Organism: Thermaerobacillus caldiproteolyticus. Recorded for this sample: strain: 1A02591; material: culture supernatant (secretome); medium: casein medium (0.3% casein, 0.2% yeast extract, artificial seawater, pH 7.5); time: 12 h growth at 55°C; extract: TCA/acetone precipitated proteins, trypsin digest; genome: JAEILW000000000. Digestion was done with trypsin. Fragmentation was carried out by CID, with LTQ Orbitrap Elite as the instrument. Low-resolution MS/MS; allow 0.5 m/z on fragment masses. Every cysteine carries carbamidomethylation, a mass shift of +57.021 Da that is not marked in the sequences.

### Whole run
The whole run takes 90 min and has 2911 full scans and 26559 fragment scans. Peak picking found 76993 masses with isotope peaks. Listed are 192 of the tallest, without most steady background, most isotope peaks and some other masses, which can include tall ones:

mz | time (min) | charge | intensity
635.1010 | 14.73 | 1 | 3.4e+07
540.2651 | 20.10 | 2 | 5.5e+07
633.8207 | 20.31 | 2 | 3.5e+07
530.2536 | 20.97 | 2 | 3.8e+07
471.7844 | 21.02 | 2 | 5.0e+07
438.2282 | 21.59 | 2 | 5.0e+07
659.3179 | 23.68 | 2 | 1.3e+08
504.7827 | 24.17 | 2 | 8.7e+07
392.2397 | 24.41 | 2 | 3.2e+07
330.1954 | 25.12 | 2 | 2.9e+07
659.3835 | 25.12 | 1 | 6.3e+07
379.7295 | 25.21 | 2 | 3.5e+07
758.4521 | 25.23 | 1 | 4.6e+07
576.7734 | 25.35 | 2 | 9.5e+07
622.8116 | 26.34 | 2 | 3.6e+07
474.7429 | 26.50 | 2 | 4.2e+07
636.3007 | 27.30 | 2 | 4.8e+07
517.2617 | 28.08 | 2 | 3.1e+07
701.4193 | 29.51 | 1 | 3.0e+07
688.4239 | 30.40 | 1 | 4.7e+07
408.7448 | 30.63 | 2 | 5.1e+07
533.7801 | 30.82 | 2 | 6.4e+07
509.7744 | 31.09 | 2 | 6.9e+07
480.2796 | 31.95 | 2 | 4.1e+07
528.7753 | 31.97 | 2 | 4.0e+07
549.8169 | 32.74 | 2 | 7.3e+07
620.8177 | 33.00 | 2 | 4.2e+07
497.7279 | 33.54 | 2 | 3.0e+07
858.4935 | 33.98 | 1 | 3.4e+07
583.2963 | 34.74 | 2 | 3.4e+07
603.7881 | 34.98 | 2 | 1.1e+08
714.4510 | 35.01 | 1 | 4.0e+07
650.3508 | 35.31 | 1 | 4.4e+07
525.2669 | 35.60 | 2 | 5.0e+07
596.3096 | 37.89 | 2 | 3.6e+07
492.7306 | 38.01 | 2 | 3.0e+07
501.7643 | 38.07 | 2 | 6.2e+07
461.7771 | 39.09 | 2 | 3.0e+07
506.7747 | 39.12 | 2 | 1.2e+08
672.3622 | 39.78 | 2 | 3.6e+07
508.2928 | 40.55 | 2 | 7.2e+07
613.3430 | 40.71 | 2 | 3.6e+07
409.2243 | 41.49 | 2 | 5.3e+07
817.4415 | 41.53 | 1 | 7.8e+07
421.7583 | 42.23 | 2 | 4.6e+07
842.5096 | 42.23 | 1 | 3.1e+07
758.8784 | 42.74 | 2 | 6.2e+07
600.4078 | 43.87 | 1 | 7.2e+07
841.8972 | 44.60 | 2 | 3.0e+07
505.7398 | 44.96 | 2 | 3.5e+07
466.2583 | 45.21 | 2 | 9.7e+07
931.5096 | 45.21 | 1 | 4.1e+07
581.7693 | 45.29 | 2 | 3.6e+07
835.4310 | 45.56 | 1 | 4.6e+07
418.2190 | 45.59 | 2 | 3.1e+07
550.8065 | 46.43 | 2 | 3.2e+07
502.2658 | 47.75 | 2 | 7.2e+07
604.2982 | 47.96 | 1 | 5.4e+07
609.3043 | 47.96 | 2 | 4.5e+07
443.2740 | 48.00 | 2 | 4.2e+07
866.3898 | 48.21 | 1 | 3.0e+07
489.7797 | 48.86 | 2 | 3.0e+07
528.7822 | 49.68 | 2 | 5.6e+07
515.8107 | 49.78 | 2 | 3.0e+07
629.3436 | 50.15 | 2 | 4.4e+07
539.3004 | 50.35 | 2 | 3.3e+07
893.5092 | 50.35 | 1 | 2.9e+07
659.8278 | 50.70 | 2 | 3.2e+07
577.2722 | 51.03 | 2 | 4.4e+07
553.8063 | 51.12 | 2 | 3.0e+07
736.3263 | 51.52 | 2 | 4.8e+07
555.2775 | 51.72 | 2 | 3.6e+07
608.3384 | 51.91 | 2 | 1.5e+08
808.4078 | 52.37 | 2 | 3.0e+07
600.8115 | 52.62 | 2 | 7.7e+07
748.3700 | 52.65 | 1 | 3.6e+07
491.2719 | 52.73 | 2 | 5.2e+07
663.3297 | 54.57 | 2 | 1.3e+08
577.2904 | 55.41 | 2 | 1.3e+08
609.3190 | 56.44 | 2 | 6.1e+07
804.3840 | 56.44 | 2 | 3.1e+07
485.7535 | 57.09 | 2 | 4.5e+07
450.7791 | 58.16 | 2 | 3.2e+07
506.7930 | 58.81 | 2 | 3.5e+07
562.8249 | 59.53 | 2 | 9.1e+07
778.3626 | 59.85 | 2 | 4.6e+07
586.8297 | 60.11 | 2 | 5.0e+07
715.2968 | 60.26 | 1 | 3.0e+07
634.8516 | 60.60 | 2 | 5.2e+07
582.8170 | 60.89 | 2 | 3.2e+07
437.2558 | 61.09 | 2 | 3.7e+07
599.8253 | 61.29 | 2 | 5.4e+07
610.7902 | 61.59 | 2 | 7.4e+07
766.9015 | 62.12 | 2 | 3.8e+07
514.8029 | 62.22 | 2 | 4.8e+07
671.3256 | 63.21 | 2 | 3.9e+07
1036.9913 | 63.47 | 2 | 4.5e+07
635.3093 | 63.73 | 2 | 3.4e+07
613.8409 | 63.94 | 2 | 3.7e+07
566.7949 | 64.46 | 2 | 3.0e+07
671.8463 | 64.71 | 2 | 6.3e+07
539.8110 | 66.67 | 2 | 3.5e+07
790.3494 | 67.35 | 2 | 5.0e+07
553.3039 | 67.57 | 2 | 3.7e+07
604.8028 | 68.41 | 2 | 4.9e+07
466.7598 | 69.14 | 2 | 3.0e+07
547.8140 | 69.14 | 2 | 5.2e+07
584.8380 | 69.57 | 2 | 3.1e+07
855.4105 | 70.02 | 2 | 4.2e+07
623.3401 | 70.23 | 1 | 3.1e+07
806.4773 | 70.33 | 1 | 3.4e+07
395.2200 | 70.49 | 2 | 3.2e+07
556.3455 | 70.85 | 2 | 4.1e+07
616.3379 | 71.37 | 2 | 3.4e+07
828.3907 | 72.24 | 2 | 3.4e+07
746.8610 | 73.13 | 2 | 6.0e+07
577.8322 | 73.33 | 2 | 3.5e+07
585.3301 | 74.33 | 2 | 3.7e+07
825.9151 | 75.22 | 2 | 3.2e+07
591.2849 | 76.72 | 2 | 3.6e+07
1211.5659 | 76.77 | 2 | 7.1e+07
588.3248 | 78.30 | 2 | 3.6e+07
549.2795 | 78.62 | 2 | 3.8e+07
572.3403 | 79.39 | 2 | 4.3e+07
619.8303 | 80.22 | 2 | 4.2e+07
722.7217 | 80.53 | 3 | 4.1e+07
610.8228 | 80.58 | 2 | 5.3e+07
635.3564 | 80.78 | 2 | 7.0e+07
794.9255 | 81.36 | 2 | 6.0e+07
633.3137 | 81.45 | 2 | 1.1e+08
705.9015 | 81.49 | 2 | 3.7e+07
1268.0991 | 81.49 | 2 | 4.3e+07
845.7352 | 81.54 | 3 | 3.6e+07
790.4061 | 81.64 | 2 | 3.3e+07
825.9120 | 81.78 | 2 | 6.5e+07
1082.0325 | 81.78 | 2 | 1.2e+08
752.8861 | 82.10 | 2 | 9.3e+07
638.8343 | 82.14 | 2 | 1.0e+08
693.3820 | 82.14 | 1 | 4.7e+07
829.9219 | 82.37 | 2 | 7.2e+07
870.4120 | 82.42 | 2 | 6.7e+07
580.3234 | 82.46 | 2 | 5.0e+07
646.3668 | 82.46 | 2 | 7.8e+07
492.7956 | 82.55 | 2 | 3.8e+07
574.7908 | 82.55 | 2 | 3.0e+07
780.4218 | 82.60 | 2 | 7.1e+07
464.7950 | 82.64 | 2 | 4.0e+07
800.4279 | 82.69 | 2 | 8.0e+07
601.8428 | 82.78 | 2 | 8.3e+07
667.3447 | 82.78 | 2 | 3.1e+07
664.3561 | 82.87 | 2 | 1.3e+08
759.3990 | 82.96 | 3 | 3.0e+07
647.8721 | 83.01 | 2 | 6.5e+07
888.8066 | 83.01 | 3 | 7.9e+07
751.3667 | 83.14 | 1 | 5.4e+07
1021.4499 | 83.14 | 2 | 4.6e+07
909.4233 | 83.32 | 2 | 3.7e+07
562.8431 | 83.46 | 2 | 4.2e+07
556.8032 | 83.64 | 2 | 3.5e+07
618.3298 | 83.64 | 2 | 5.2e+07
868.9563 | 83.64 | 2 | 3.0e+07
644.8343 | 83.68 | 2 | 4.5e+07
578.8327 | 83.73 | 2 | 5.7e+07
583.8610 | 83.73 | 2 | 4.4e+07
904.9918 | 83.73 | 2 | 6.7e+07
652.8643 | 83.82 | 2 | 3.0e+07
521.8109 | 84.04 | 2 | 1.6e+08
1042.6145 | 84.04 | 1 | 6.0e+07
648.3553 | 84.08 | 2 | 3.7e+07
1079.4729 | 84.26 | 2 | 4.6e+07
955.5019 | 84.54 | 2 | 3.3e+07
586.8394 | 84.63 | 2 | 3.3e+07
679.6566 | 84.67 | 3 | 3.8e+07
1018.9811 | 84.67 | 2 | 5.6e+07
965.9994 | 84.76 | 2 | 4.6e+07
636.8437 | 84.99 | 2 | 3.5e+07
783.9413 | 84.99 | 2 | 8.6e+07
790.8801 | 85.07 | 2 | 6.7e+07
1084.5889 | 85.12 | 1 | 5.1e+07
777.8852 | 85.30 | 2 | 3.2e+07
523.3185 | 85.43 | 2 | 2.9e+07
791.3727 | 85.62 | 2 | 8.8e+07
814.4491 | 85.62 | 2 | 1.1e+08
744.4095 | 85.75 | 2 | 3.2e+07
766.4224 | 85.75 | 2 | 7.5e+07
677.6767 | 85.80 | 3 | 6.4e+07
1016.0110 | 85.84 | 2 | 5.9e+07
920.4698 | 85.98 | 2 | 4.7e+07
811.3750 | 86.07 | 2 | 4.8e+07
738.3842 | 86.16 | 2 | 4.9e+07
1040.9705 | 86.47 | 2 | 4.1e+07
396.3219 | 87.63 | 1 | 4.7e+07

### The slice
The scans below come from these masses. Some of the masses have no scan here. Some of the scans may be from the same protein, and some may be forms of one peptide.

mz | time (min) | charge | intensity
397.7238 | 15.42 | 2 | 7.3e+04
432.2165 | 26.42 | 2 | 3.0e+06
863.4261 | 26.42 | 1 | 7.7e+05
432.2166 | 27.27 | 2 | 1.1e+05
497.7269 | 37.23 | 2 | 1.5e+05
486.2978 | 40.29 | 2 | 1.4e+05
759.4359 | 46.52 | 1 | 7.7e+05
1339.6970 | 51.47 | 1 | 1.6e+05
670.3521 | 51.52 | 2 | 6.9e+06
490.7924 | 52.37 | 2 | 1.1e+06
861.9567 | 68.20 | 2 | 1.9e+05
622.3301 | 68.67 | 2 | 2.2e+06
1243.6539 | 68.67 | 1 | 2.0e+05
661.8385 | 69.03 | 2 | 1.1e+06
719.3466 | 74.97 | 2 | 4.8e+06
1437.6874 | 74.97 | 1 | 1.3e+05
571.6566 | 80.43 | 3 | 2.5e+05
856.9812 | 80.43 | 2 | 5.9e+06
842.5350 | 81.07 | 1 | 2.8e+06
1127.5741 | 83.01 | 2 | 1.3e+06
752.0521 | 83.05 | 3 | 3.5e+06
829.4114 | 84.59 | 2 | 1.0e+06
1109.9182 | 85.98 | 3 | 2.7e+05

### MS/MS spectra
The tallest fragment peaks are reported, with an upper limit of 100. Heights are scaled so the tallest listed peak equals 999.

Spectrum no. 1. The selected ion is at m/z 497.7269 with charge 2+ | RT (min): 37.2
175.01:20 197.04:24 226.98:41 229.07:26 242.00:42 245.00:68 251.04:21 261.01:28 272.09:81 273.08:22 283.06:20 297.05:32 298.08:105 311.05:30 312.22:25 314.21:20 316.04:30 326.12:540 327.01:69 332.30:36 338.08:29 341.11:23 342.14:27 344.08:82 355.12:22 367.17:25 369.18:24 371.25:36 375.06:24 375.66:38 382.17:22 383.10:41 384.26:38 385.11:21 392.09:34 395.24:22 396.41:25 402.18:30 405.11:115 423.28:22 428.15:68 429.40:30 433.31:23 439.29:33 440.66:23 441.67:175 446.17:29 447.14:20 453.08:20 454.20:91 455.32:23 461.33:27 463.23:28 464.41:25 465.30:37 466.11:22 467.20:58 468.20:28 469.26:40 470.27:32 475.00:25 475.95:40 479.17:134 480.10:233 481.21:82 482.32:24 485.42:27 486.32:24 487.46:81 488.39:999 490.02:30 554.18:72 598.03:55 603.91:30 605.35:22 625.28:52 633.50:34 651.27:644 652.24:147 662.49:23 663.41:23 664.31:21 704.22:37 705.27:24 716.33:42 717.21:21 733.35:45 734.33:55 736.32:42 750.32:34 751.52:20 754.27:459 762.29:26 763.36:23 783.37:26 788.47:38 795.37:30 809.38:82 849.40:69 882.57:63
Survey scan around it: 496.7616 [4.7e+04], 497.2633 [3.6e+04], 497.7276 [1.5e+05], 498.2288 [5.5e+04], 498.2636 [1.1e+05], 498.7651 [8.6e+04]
Assignment: unassigned

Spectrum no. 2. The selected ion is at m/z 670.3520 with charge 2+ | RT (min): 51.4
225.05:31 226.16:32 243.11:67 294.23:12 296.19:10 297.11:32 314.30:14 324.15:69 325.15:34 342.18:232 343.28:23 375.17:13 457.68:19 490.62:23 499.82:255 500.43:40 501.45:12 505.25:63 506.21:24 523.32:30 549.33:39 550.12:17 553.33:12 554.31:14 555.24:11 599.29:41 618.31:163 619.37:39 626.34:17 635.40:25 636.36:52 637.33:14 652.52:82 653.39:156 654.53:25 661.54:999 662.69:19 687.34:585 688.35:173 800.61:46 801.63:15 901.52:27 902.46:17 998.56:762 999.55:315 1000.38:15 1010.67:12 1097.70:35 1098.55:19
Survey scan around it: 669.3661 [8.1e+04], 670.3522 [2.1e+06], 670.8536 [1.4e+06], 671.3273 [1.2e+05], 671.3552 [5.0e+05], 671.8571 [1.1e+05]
Assignment: QNVPTLPNTAER
Confidence in the match: 0.99
Protein: Transketolase (HNR31_003258, A0A7V9Z9A5, Thermaerobacillus caldiproteolyticus)
Explained peaks:
parent-H2O(2+)	661.54
y9	998.56
y6	687.34
y9 iso1	999.55
y9(2+)	499.82
b3	342.18
y6 iso1	688.35
b6	653.39
b3-H2O	324.15
b2	243.11
b6-NH3	636.36
y10(2+)	549.33
y10	1097.70
b2-NH3	226.16
b2-H2O	225.05
b5-NH3	523.32
y8	901.52
b6-H2O	635.40
b6 iso1	654.53
y10 iso1	1098.55
y8 iso1	902.46
b6-NH3 iso1	637.33

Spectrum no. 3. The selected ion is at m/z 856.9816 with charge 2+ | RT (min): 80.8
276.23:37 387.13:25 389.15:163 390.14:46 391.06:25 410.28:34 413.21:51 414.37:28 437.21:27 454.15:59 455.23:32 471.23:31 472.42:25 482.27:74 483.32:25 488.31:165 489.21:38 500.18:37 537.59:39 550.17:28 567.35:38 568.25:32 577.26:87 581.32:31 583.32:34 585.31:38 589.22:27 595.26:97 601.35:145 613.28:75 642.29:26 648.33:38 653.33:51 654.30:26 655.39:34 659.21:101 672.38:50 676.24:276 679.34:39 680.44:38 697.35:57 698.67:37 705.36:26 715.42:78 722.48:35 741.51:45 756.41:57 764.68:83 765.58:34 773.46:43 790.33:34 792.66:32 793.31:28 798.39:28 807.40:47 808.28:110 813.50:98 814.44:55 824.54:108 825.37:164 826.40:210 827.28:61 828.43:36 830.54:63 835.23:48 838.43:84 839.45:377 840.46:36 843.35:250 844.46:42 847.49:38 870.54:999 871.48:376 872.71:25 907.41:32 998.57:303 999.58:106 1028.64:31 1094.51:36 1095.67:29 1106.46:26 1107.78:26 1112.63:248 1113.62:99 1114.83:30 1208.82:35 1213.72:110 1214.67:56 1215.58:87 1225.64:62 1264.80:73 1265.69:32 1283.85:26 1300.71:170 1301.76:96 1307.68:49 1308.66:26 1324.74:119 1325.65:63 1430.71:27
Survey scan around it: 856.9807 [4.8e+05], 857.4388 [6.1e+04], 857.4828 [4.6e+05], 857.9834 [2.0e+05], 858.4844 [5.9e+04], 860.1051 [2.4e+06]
Assignment: LAVESTNQPTALVLTR
Confidence in the match: 0.99
Protein: Transketolase (HNR31_003258, A0A7V9Z9A5, Thermaerobacillus caldiproteolyticus)
Explained peaks:
y8	870.54
y8 iso1	871.48
y9	998.57
b8	843.35
y10	1112.63
b8-NH3	826.40
y12	1300.71
y4	488.31
b8-H2O	825.37
y3	389.15
b6 or y5	601.35
b13	1324.74
y11	1213.72
y9 iso1	999.58
y10 iso1	1113.62
y12 iso1	1301.76
b5-H2O	482.27
b13 iso1	1325.65
b12	1225.64
b8-NH3 iso1	827.28
b7-H2O	697.35
y11 iso1	1214.67
b4	413.21
y6	672.38
b13-NH3	1307.68
y3 iso1	390.14
y7	773.46
b8 iso1	844.46
y4 iso1	489.21
b5	500.18
y2	276.23
b11-H2O	1094.51
y6-NH3	655.39
y4-NH3	471.23
b13-NH3 iso1	1308.66
b5-H2O iso1	483.32

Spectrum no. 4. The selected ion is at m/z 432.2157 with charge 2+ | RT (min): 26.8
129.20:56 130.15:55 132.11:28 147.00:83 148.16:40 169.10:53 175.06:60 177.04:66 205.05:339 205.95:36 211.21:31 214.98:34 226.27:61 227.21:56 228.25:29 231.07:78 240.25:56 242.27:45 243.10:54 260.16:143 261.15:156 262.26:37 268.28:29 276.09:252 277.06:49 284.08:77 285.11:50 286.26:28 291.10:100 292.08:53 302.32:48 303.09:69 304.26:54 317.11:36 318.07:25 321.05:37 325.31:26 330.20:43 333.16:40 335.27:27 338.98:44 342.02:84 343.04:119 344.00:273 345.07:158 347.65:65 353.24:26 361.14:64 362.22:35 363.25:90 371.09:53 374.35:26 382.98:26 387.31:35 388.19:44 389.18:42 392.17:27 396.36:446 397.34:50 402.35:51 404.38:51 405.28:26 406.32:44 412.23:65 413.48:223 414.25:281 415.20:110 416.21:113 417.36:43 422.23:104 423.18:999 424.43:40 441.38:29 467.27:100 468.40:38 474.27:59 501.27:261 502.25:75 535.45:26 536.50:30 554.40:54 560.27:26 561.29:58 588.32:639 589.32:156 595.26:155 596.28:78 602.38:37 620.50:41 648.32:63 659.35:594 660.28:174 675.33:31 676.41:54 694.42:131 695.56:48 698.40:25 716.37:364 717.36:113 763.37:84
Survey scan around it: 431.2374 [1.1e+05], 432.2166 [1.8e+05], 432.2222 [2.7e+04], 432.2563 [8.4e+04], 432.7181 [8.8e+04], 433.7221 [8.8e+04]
Assignment: FGASAPGEK
Confidence in the match: 0.99
Protein: Transketolase (HNR31_003258, A0A7V9Z9A5, Thermaerobacillus caldiproteolyticus)
Explained peaks:
parent-H2O(2+)	423.18
y6	588.32
y7	659.35
y8	716.37
b2	205.05
y5	501.27
b3 or y2	276.09
y7 iso1	660.28
y6 iso1	589.32
b8	717.36
b5-H2O	416.21
b4	363.25
y1	147.00
y5 iso1	502.25
y4-H2O	412.23
b5-H2O iso1	417.36
y3	333.16
y8-H2O	698.40

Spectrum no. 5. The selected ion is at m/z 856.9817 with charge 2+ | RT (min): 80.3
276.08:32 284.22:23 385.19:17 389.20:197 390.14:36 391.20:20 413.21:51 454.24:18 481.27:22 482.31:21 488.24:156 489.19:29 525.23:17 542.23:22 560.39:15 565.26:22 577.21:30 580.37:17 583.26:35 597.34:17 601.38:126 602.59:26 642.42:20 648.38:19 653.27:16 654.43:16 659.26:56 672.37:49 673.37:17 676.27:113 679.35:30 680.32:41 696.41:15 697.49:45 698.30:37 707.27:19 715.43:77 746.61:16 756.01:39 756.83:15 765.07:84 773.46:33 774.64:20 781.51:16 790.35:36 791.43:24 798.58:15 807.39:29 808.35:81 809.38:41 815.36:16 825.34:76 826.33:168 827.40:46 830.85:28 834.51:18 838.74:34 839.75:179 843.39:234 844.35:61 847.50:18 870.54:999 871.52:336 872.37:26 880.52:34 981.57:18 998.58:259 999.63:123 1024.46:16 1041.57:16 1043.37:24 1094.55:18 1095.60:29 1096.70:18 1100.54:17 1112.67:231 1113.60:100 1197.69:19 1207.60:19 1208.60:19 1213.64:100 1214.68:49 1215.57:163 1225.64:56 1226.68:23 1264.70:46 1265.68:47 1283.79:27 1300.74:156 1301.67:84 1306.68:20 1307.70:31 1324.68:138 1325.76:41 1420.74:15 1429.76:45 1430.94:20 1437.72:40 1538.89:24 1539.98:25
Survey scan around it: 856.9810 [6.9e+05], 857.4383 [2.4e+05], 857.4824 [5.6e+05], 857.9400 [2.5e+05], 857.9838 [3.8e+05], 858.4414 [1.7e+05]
Same precursor as scan 3. Shared peaks include scan 3's y4, y6, y7, y8, y9, y10, y11 and y12.
Assignment: LAVESTNQPTALVLTR
Confidence in the match: 0.99
Protein: Transketolase (HNR31_003258, A0A7V9Z9A5, Thermaerobacillus caldiproteolyticus)
Explained peaks:
y8	870.54
y8 iso1	871.52
y9	998.58
b8	843.39
y10	1112.67
y3	389.20
b8-NH3	826.33
y12	1300.74
y4	488.24
b13	1324.68
y5 or b6	601.38
y9 iso1	999.63
y10 iso1	1113.60
y11	1213.64
y14(2+)	765.07
y12 iso1	1301.67
b8-H2O	825.34
b8 iso1	844.35
b12	1225.64
b4	413.21
y11 iso1	1214.68
y6	672.37
b8-NH3 iso1	827.40
y13	1429.76
b13 iso1	1325.76
b14	1437.72
y3 iso1	390.14
b6-H2O	583.26
y7	773.46
y2	276.08
b13-NH3	1307.70
y4 iso1	489.19
b15 iso1	1539.98
b15	1538.89
b12 iso1	1226.68
b3	284.22
y7 iso1	774.64
b13-H2O	1306.68
y13 iso1	1430.94
y6 iso1	673.37

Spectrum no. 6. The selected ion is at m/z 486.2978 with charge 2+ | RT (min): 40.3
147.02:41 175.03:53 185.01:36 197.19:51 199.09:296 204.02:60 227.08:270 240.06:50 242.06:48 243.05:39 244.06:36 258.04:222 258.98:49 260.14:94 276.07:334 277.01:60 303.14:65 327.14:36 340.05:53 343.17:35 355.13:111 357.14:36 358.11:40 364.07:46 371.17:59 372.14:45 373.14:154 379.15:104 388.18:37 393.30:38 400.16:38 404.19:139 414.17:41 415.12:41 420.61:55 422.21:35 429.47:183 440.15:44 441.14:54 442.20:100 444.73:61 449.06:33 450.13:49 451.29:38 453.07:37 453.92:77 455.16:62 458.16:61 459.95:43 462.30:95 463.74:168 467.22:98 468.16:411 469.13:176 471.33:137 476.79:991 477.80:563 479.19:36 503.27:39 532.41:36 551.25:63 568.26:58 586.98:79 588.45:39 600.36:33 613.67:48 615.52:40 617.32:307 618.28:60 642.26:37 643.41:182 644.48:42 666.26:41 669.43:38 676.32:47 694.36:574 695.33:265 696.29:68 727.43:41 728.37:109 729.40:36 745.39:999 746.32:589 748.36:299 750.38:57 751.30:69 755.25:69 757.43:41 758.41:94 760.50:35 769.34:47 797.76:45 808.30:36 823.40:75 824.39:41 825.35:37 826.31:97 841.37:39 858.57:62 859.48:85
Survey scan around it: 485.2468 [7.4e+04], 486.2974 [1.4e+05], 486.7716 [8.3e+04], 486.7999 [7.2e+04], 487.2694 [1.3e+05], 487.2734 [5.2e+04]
Assignment: IIQNVTVGK
Confidence in the match: 0.99
Protein: UDP-perosamine 4-acetyltransferase (HNR31_001404, A0A7V9Z5W1, Thermaerobacillus caldiproteolyticus)
Explained peaks:
y7	745.39
y7 iso1	746.32
y6	617.32
a2	199.09
b2	227.08
y7(2+)	373.14
y4	404.19
b3	355.13
y7-NH3	728.37
y3	303.14
b5-NH3	551.25
y6 iso1	618.28
y2	204.02
b5	568.26
b7-H2O	750.38
y1	147.02
y5	503.27
y8-NH3	841.37
a3	327.14
y7-NH3 iso1	729.40

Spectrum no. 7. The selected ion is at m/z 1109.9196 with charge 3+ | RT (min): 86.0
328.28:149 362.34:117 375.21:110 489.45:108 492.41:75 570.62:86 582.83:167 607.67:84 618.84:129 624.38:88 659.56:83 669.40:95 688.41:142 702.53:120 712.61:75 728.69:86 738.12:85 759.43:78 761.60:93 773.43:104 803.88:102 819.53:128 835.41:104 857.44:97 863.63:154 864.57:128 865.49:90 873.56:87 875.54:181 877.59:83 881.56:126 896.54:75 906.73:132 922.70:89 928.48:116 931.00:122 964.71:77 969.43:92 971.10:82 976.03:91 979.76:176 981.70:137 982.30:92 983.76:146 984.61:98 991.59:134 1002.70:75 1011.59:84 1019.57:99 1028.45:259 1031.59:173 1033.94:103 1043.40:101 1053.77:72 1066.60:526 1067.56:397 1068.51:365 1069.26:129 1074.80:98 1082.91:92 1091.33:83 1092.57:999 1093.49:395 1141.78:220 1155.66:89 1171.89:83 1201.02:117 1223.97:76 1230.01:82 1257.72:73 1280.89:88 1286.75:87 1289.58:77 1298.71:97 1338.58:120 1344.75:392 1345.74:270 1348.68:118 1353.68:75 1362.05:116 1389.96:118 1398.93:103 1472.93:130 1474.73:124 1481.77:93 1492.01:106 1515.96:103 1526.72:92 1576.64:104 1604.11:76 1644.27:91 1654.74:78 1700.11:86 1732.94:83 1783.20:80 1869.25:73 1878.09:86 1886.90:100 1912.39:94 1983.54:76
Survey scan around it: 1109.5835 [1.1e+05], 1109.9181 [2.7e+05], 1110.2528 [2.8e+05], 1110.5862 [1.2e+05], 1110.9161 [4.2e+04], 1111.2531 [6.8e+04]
Assignment: unassigned

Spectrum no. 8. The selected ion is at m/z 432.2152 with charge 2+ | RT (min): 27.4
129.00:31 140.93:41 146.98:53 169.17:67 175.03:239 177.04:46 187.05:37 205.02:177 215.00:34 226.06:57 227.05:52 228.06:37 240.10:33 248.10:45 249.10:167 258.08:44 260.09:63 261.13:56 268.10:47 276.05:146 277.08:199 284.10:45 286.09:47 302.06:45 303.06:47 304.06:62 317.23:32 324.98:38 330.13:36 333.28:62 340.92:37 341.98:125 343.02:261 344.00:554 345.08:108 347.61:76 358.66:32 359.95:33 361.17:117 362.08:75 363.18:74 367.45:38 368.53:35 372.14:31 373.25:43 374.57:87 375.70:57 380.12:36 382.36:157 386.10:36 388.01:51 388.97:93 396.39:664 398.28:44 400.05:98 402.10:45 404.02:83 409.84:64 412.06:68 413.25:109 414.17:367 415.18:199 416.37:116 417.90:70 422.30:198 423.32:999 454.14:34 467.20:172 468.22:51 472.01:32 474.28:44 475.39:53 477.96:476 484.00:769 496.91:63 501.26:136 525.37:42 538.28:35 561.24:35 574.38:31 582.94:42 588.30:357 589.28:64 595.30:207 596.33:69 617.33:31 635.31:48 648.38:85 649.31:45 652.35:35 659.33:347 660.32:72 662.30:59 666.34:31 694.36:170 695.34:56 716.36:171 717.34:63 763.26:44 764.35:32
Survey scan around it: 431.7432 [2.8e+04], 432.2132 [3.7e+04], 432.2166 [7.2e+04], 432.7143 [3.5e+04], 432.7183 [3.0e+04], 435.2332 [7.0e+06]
Same precursor as scan 4. The peaks in common include scan 4's b2, y5, y6, y7 and y8.
Assignment: FGASAPGEK
Confidence in the match: 0.98
Protein: Transketolase (HNR31_003258, A0A7V9Z9A5, Thermaerobacillus caldiproteolyticus)
Explained peaks:
parent-H2O(2+)	423.32
y6	588.30
y7	659.33
b2	205.02
y8	716.36
b3 or y2	276.05
y5	501.26
y4-NH3	413.25
y7 iso1	660.32
y6 iso1	589.28
a3	248.10
b2-H2O	187.05

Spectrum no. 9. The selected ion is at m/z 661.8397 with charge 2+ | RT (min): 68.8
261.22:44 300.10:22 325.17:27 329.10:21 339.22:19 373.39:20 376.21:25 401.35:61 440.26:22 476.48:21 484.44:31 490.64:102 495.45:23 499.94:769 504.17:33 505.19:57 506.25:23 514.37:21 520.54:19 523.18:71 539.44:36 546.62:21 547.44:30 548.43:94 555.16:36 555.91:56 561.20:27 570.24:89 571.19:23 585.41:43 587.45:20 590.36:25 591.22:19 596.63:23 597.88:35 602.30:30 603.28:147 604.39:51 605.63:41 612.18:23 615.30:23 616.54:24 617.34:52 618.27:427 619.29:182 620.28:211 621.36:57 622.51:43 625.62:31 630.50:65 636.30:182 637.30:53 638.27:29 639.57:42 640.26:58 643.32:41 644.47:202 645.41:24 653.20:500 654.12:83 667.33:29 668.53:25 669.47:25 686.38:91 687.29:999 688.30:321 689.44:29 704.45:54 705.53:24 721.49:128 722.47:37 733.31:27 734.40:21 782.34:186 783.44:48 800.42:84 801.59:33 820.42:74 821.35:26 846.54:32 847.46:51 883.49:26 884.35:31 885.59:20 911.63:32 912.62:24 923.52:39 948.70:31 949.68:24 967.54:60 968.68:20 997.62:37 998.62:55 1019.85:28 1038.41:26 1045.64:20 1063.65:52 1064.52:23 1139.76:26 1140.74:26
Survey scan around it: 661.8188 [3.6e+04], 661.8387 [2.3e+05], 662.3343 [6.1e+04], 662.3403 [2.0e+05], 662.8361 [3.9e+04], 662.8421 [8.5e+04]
Relative to scan 2, this peptide measures about 17.02 Da lighter. Shared peaks include scan 2's y6, y9 and y9(2+). Moved by the same mass: scan 2's b3 to 325.17, b6 to 636.30.
Assignment: (-17.03)-QNVPTLPNTAER
Confidence in the match: 0.99
Protein: Transketolase (HNR31_003258, A0A7V9Z9A5, Thermaerobacillus caldiproteolyticus)
Explained peaks:
y6	687.29
y9(2+)	499.94
parent-H2O(2+)	653.20
b6-H2O	618.27
y6 iso1	688.30
y7-H2O	782.34
b6	636.30
y9-H2O(2+)	490.64
y7	800.42
b5	523.18
b5-H2O	505.19
y9	998.62
b6 iso1	637.30
b8	847.46
y7 iso1	801.59
b7	733.31
b3	325.17
y8-H2O	883.49
y5	590.36

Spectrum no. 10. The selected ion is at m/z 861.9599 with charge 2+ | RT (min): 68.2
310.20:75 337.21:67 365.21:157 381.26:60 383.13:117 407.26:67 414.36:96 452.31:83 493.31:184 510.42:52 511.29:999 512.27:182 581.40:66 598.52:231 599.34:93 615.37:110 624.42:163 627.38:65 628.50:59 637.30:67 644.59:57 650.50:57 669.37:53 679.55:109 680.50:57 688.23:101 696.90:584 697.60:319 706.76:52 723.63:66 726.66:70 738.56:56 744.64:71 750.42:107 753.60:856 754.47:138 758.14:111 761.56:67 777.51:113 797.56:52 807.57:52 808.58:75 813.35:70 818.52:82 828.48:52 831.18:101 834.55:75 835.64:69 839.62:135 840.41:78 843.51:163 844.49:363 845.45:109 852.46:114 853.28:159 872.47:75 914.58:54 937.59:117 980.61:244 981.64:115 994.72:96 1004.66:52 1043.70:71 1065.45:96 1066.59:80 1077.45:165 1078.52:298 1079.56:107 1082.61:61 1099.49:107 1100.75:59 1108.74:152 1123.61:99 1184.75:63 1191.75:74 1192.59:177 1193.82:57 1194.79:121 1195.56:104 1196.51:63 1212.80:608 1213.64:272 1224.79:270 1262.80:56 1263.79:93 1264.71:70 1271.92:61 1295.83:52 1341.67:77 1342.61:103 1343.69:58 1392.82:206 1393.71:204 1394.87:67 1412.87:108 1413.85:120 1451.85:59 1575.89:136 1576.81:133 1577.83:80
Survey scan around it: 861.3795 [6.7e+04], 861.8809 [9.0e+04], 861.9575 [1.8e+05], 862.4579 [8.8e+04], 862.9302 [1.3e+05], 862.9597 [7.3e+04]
Assignment: (-17.03)-QPNEYKEQVLPPAVK
Confidence in the match: 0.98
Protein: Transketolase (HNR31_003258, A0A7V9Z9A5, Thermaerobacillus caldiproteolyticus)
Explained peaks:
y5	511.29
b10	1212.80
b10 iso1	1213.64
y9	980.61
y5-H2O	493.31
y5 iso1	512.27
y6	624.42
parent-H2O(2+)	853.28
y10	1108.74
y9 iso1	981.64
y13(2+)	758.14
b5	615.37
b9	1099.49
y4	414.36
b4	452.31
b7	872.47
y8-NH3	834.55
y7	723.63
b9-NH3	1082.61

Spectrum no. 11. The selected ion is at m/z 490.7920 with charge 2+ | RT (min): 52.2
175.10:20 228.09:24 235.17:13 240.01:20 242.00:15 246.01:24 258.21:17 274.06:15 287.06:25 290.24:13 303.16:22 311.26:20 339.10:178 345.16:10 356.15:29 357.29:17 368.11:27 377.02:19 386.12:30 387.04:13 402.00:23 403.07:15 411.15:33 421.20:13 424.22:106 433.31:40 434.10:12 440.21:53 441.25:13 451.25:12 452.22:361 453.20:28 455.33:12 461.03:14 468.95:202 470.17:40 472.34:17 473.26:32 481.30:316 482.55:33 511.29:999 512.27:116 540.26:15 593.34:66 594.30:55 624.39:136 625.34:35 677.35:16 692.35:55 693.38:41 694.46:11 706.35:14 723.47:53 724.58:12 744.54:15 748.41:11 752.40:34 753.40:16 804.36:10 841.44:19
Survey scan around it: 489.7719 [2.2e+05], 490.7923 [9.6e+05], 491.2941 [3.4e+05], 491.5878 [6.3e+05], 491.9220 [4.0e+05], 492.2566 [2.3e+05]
Relative to scan 10, this peptide measures about 742.34 Da lighter. The peaks in common include scan 10's y5, y6 and y7.
Assignment: EQVLPPAVK
Confidence in the match: 0.65
Protein: Transketolase (HNR31_003258, A0A7V9Z9A5, Thermaerobacillus caldiproteolyticus), if the peptide is right
Explained peaks:
y5	511.29
b4-H2O	452.22
parent-H2O(2+)	481.30
b3-H2O	339.10
y6	624.39
y5 iso1	512.27
y7	723.47
y6 iso1	625.34
y2-H2O	228.09
y2	246.01
y7 iso1	724.58

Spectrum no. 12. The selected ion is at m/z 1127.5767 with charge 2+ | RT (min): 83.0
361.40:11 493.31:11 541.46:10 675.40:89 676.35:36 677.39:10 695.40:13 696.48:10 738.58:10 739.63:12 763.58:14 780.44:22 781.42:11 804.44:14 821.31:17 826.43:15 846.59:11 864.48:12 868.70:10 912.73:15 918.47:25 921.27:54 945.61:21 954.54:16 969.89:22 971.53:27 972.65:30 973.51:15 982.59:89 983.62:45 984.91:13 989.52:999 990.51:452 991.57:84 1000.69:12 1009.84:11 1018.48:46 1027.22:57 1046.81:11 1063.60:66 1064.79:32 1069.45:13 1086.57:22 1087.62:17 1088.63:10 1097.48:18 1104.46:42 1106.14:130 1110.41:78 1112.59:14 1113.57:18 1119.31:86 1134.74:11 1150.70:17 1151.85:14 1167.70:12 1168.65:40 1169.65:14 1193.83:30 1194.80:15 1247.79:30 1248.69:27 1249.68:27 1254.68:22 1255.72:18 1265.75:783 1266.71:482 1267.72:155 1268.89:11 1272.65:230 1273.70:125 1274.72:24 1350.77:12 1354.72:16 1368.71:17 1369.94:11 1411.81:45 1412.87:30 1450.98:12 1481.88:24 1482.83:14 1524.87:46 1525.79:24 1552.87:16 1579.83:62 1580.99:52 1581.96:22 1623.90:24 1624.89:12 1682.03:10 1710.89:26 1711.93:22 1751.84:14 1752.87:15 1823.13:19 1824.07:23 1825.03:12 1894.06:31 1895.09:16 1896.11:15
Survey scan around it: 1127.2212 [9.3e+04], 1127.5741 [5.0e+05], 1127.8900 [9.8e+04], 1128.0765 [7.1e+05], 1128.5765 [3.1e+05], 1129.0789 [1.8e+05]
Assignment: AMPNLSVIRPADANETAAAWR
Confidence in the match: 0.99
Protein: Transketolase (HNR31_003258, A0A7V9Z9A5, Thermaerobacillus caldiproteolyticus)
Explained peaks:
y9	989.52
b12	1265.75
b12 iso1	1266.71
y9 iso1	990.51
y12	1272.65
y12 iso1	1273.70
b9	982.59
y6	675.40
parent-NH3(2+)	1119.31
b15	1579.83
y17(2+)	921.27
b15 iso1	1580.99
y14-NH3	1524.87
b9 iso1	983.62
y13-NH3	1411.81
y10	1104.46
y6 iso1	676.35
b19	1894.06
b12-H2O	1247.79
y13-NH3 iso1	1412.87
y9-H2O	971.53
y16-NH3	1710.89
y8	918.47
y14-NH3 iso1	1525.79
y15-NH3	1623.90
y17-NH3	1824.07
y12-H2O	1254.68
y10-H2O	1086.57
y16-NH3 iso1	1711.93
y12-H2O iso1	1255.72
y10-H2O iso1	1087.62
b19 iso1	1895.09
y17-NH3 iso1	1825.03
y15-NH3 iso1	1624.89

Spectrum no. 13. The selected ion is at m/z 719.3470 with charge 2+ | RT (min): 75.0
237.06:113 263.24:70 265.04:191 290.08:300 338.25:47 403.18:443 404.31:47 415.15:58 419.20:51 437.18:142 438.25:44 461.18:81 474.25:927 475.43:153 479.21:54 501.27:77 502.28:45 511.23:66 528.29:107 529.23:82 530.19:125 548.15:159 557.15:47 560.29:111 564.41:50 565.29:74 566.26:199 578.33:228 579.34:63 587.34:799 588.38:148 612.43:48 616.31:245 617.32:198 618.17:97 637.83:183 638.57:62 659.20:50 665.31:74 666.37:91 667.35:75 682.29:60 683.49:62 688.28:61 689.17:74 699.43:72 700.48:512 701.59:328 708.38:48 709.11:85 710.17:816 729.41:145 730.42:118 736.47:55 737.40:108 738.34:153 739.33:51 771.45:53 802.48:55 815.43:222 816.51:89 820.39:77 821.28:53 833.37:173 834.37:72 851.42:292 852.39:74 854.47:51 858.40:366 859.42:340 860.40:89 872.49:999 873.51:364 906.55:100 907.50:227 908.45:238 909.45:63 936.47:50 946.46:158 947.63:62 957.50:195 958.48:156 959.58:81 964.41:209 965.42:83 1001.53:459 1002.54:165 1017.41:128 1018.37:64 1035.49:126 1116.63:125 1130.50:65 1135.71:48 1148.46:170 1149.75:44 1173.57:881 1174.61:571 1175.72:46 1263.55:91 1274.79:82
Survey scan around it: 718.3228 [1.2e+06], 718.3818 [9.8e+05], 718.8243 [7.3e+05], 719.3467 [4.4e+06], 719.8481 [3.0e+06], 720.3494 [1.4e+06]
Assignment: YTGDEGDILAIDR
Confidence in the match: 0.99
Protein: Transketolase (HNR31_003258, A0A7V9Z9A5, Thermaerobacillus caldiproteolyticus)
Explained peaks:
y8	872.49
y4	474.25
y11	1173.57
parent-H2O(2+)	710.17
y5	587.34
y11 iso1	1174.61
y6	700.48
y9	1001.53
y3	403.18
y8 iso1	873.51
y2	290.08
b8	851.42
y7	815.43
b9	964.41
b5	566.26
b2	265.04
y12(2+)	637.83
b8-H2O	833.37
b11	1148.46
y9 iso1	1002.54
b5-H2O	548.15
b9-H2O	946.46
b7	738.34
y4 iso1	475.43
y5 iso1	588.38
b4	437.18
b10-H2O	1017.41
b10	1035.49
y10	1116.63
a2	237.06
b12	1263.55
y7 iso1	816.51
b9 iso1	965.42
y9(2+)	501.27
b8 iso1	852.39
b8-H2O iso1	834.37
b11-H2O	1130.50
b10-H2O iso1	1018.37
b9-H2O iso1	947.63
y6-NH3	683.49
b7 iso1	739.33
b4-H2O	419.20
y8-H2O	854.47
a9	936.47
y3 iso1	404.31
b4 iso1	438.25

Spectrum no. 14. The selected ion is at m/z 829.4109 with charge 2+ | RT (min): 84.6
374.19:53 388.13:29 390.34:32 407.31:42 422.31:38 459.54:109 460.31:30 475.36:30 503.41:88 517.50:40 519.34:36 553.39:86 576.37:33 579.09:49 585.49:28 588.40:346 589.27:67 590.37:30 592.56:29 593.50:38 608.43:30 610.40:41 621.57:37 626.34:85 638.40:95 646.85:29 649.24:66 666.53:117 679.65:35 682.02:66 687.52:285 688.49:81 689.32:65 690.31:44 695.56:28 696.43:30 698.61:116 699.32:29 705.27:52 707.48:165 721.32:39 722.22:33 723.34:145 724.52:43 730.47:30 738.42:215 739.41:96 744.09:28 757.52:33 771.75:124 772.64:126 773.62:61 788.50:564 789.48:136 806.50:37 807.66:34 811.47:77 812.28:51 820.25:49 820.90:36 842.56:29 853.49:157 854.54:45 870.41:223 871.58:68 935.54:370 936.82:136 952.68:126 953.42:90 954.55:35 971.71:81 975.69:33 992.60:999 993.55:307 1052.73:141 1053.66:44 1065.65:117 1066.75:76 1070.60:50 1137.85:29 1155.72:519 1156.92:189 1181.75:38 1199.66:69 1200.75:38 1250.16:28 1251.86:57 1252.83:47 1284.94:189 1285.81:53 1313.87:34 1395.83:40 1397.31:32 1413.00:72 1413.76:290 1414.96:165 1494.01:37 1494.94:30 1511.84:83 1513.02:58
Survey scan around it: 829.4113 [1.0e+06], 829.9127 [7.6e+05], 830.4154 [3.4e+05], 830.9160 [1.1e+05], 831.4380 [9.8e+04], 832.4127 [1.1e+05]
Assignment: IMEEYGFTVENVVK
Confidence in the match: 0.99
Protein: Transketolase (HNR31_003258, A0A7V9Z9A5, Thermaerobacillus caldiproteolyticus)
Explained peaks:
y9	992.60
y7	788.50
y10	1155.72
y8	935.54
y5	588.40
y9 iso1	993.55
y12	1413.76
y6	687.52
b7	870.41
y12 iso1	1414.96
y12(2+)	707.48
b6	723.34
y7 iso1	789.48
b5	666.53
y12-H2O(2+)	698.61
y8-H2O(2+) or y4	459.54
a5	638.40
b8-H2O	953.42
b4	503.41
b13	1511.84
y6 iso1	688.49
b10	1199.66
b7 iso1	871.58
y5 iso1	589.27
b13 iso1	1513.02
b3	374.19
b6-H2O	705.27
b9	1070.60
b6 iso1	724.52
b10 iso1	1200.75
b8-H2O iso1	954.55
a4	475.36

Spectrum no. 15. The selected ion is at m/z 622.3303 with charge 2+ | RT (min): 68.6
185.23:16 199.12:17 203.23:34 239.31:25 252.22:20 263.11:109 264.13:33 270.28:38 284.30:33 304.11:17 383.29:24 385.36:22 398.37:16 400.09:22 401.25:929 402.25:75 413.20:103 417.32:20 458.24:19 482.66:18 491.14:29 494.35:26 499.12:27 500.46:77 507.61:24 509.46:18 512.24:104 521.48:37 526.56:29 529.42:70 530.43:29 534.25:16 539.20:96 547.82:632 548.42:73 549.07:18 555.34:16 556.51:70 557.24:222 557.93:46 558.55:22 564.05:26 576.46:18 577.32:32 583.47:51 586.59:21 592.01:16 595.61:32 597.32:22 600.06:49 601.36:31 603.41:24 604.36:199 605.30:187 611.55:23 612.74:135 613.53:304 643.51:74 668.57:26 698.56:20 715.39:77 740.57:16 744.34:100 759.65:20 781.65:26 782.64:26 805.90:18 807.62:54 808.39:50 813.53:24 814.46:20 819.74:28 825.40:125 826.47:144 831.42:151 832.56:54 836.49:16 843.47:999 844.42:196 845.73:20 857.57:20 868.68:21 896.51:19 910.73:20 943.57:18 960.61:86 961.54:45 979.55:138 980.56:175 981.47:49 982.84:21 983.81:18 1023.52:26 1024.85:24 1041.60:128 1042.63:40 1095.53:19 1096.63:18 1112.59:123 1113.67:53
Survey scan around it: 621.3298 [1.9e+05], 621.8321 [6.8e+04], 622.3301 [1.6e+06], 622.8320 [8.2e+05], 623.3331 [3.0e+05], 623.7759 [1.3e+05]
Relative to scan 3, the neutral mass is about 469.30 Da lighter. Recurring here: scan 3's b4 and b8. Moved by the same mass: scan 3's y6 to 203.23 (y2 here), y8 to 401.25 (y4 here), y9 to 529.42 (y5 here), y11 to 744.34 (y7 here), y12 to 831.42 (y8 here).
Assignment: LAVESTNQPTAL
Confidence in the match: 0.99
Protein: Transketolase (HNR31_003258, A0A7V9Z9A5, Thermaerobacillus caldiproteolyticus)
Explained peaks:
b8	843.47
y4	401.25
parent-H2O(2+)	613.53
b8 iso1	844.42
y8	831.42
b8-NH3	826.47
b10	1041.60
b8-H2O	825.40
b11	1112.59
y5-NH3	512.24
b4	413.20
y7	744.34
y9	960.61
b7	715.39
y4 iso1	402.25
y5	529.42
y8 iso1	832.56
y9 iso1	961.54
y2	203.23
b3	284.30
b6	601.36
y5 iso1	530.43
b10-H2O	1023.52
y4-H2O	383.29
y8-H2O	813.53
a4	385.36

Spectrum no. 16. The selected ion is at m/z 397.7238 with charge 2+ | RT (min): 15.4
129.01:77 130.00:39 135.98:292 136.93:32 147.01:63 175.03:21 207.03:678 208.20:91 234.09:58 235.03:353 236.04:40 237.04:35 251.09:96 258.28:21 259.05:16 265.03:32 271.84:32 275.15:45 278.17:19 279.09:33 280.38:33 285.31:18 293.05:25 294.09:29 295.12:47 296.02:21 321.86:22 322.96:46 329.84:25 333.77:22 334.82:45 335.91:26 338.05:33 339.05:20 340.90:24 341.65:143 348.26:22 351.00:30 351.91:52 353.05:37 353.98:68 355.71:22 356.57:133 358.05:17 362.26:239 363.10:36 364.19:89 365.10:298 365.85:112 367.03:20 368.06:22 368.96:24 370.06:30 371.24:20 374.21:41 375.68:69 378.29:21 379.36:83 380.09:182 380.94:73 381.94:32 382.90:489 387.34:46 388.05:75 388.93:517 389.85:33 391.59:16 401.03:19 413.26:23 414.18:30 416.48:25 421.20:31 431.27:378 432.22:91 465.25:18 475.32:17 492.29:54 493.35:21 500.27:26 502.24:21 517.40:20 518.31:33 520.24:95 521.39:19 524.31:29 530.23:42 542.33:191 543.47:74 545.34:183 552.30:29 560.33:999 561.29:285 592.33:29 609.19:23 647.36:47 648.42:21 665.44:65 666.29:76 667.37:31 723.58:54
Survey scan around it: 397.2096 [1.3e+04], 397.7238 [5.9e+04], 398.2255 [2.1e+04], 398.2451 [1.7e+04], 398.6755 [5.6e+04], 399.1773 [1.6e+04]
Assignment: AYEGVKK
Confidence in the match: 0.99
Protein: Transketolase (HNR31_003258, A0A7V9Z9A5, Thermaerobacillus caldiproteolyticus)
Explained peaks:
y5	560.33
a2	207.03
parent-H2O(2+)	388.93
y4	431.27
b2	235.03
immonium Y	135.98
y5 iso1	561.29
y6(2+)	362.26
y5-H2O	542.33
b5	520.24
y4 iso1	432.22
b3	364.19
y5-H2O iso1	543.47
y1	147.01
y2	275.15
y3	374.21
b4	421.20
b5-H2O	502.24
b5 iso1	521.39

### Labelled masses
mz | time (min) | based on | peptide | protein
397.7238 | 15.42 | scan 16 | AYEGVKK | Transketolase (A0A7V9Z9A5)
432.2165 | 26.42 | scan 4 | FGASAPGEK | Transketolase (A0A7V9Z9A5)
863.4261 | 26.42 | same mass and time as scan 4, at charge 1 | FGASAPGEK | Transketolase (A0A7V9Z9A5)
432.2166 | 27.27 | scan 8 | FGASAPGEK | Transketolase (A0A7V9Z9A5)
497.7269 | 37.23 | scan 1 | unlabelled | -
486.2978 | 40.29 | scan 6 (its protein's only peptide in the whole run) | IIQNVTVGK | UDP-perosamine 4-acetyltransferase (A0A7V9Z5W1) (rests on one peptide)
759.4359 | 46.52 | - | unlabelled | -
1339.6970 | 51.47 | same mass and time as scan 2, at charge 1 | QNVPTLPNTAER | Transketolase (A0A7V9Z9A5)
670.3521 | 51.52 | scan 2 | QNVPTLPNTAER | Transketolase (A0A7V9Z9A5)
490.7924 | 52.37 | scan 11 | EQVLPPAVK (uncertain) | Transketolase (A0A7V9Z9A5), if the peptide is right
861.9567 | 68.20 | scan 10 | (-17.03)-QPNEYKEQVLPPAVK | Transketolase (A0A7V9Z9A5)
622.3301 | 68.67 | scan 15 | LAVESTNQPTAL | Transketolase (A0A7V9Z9A5)
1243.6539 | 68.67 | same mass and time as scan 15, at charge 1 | LAVESTNQPTAL | Transketolase (A0A7V9Z9A5)
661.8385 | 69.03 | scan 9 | (-17.03)-QNVPTLPNTAER | Transketolase (A0A7V9Z9A5)
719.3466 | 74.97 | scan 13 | YTGDEGDILAIDR | Transketolase (A0A7V9Z9A5)
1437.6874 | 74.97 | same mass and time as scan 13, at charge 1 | YTGDEGDILAIDR | Transketolase (A0A7V9Z9A5)
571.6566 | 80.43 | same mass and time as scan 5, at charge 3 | LAVESTNQPTALVLTR | Transketolase (A0A7V9Z9A5)
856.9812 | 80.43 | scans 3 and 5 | LAVESTNQPTALVLTR | Transketolase (A0A7V9Z9A5)
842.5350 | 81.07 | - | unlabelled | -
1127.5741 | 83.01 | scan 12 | AMPNLSVIRPADANETAAAWR | Transketolase (A0A7V9Z9A5)
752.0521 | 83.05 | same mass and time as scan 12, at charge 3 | AMPNLSVIRPADANETAAAWR | Transketolase (A0A7V9Z9A5)
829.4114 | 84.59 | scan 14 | IMEEYGFTVENVVK | Transketolase (A0A7V9Z9A5)
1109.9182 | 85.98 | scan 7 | unlabelled | -

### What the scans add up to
- Scans 2, 3, 4, 5, 8, 9, 10, 12, 13, 14, 15 and 16: 9 peptides of Transketolase (HNR31_003258, A0A7V9Z9A5, Thermaerobacillus caldiproteolyticus). These scans cover residues 485-540, 595-609 and 625-660 of its 668 residues. Scan 11 may belong here too.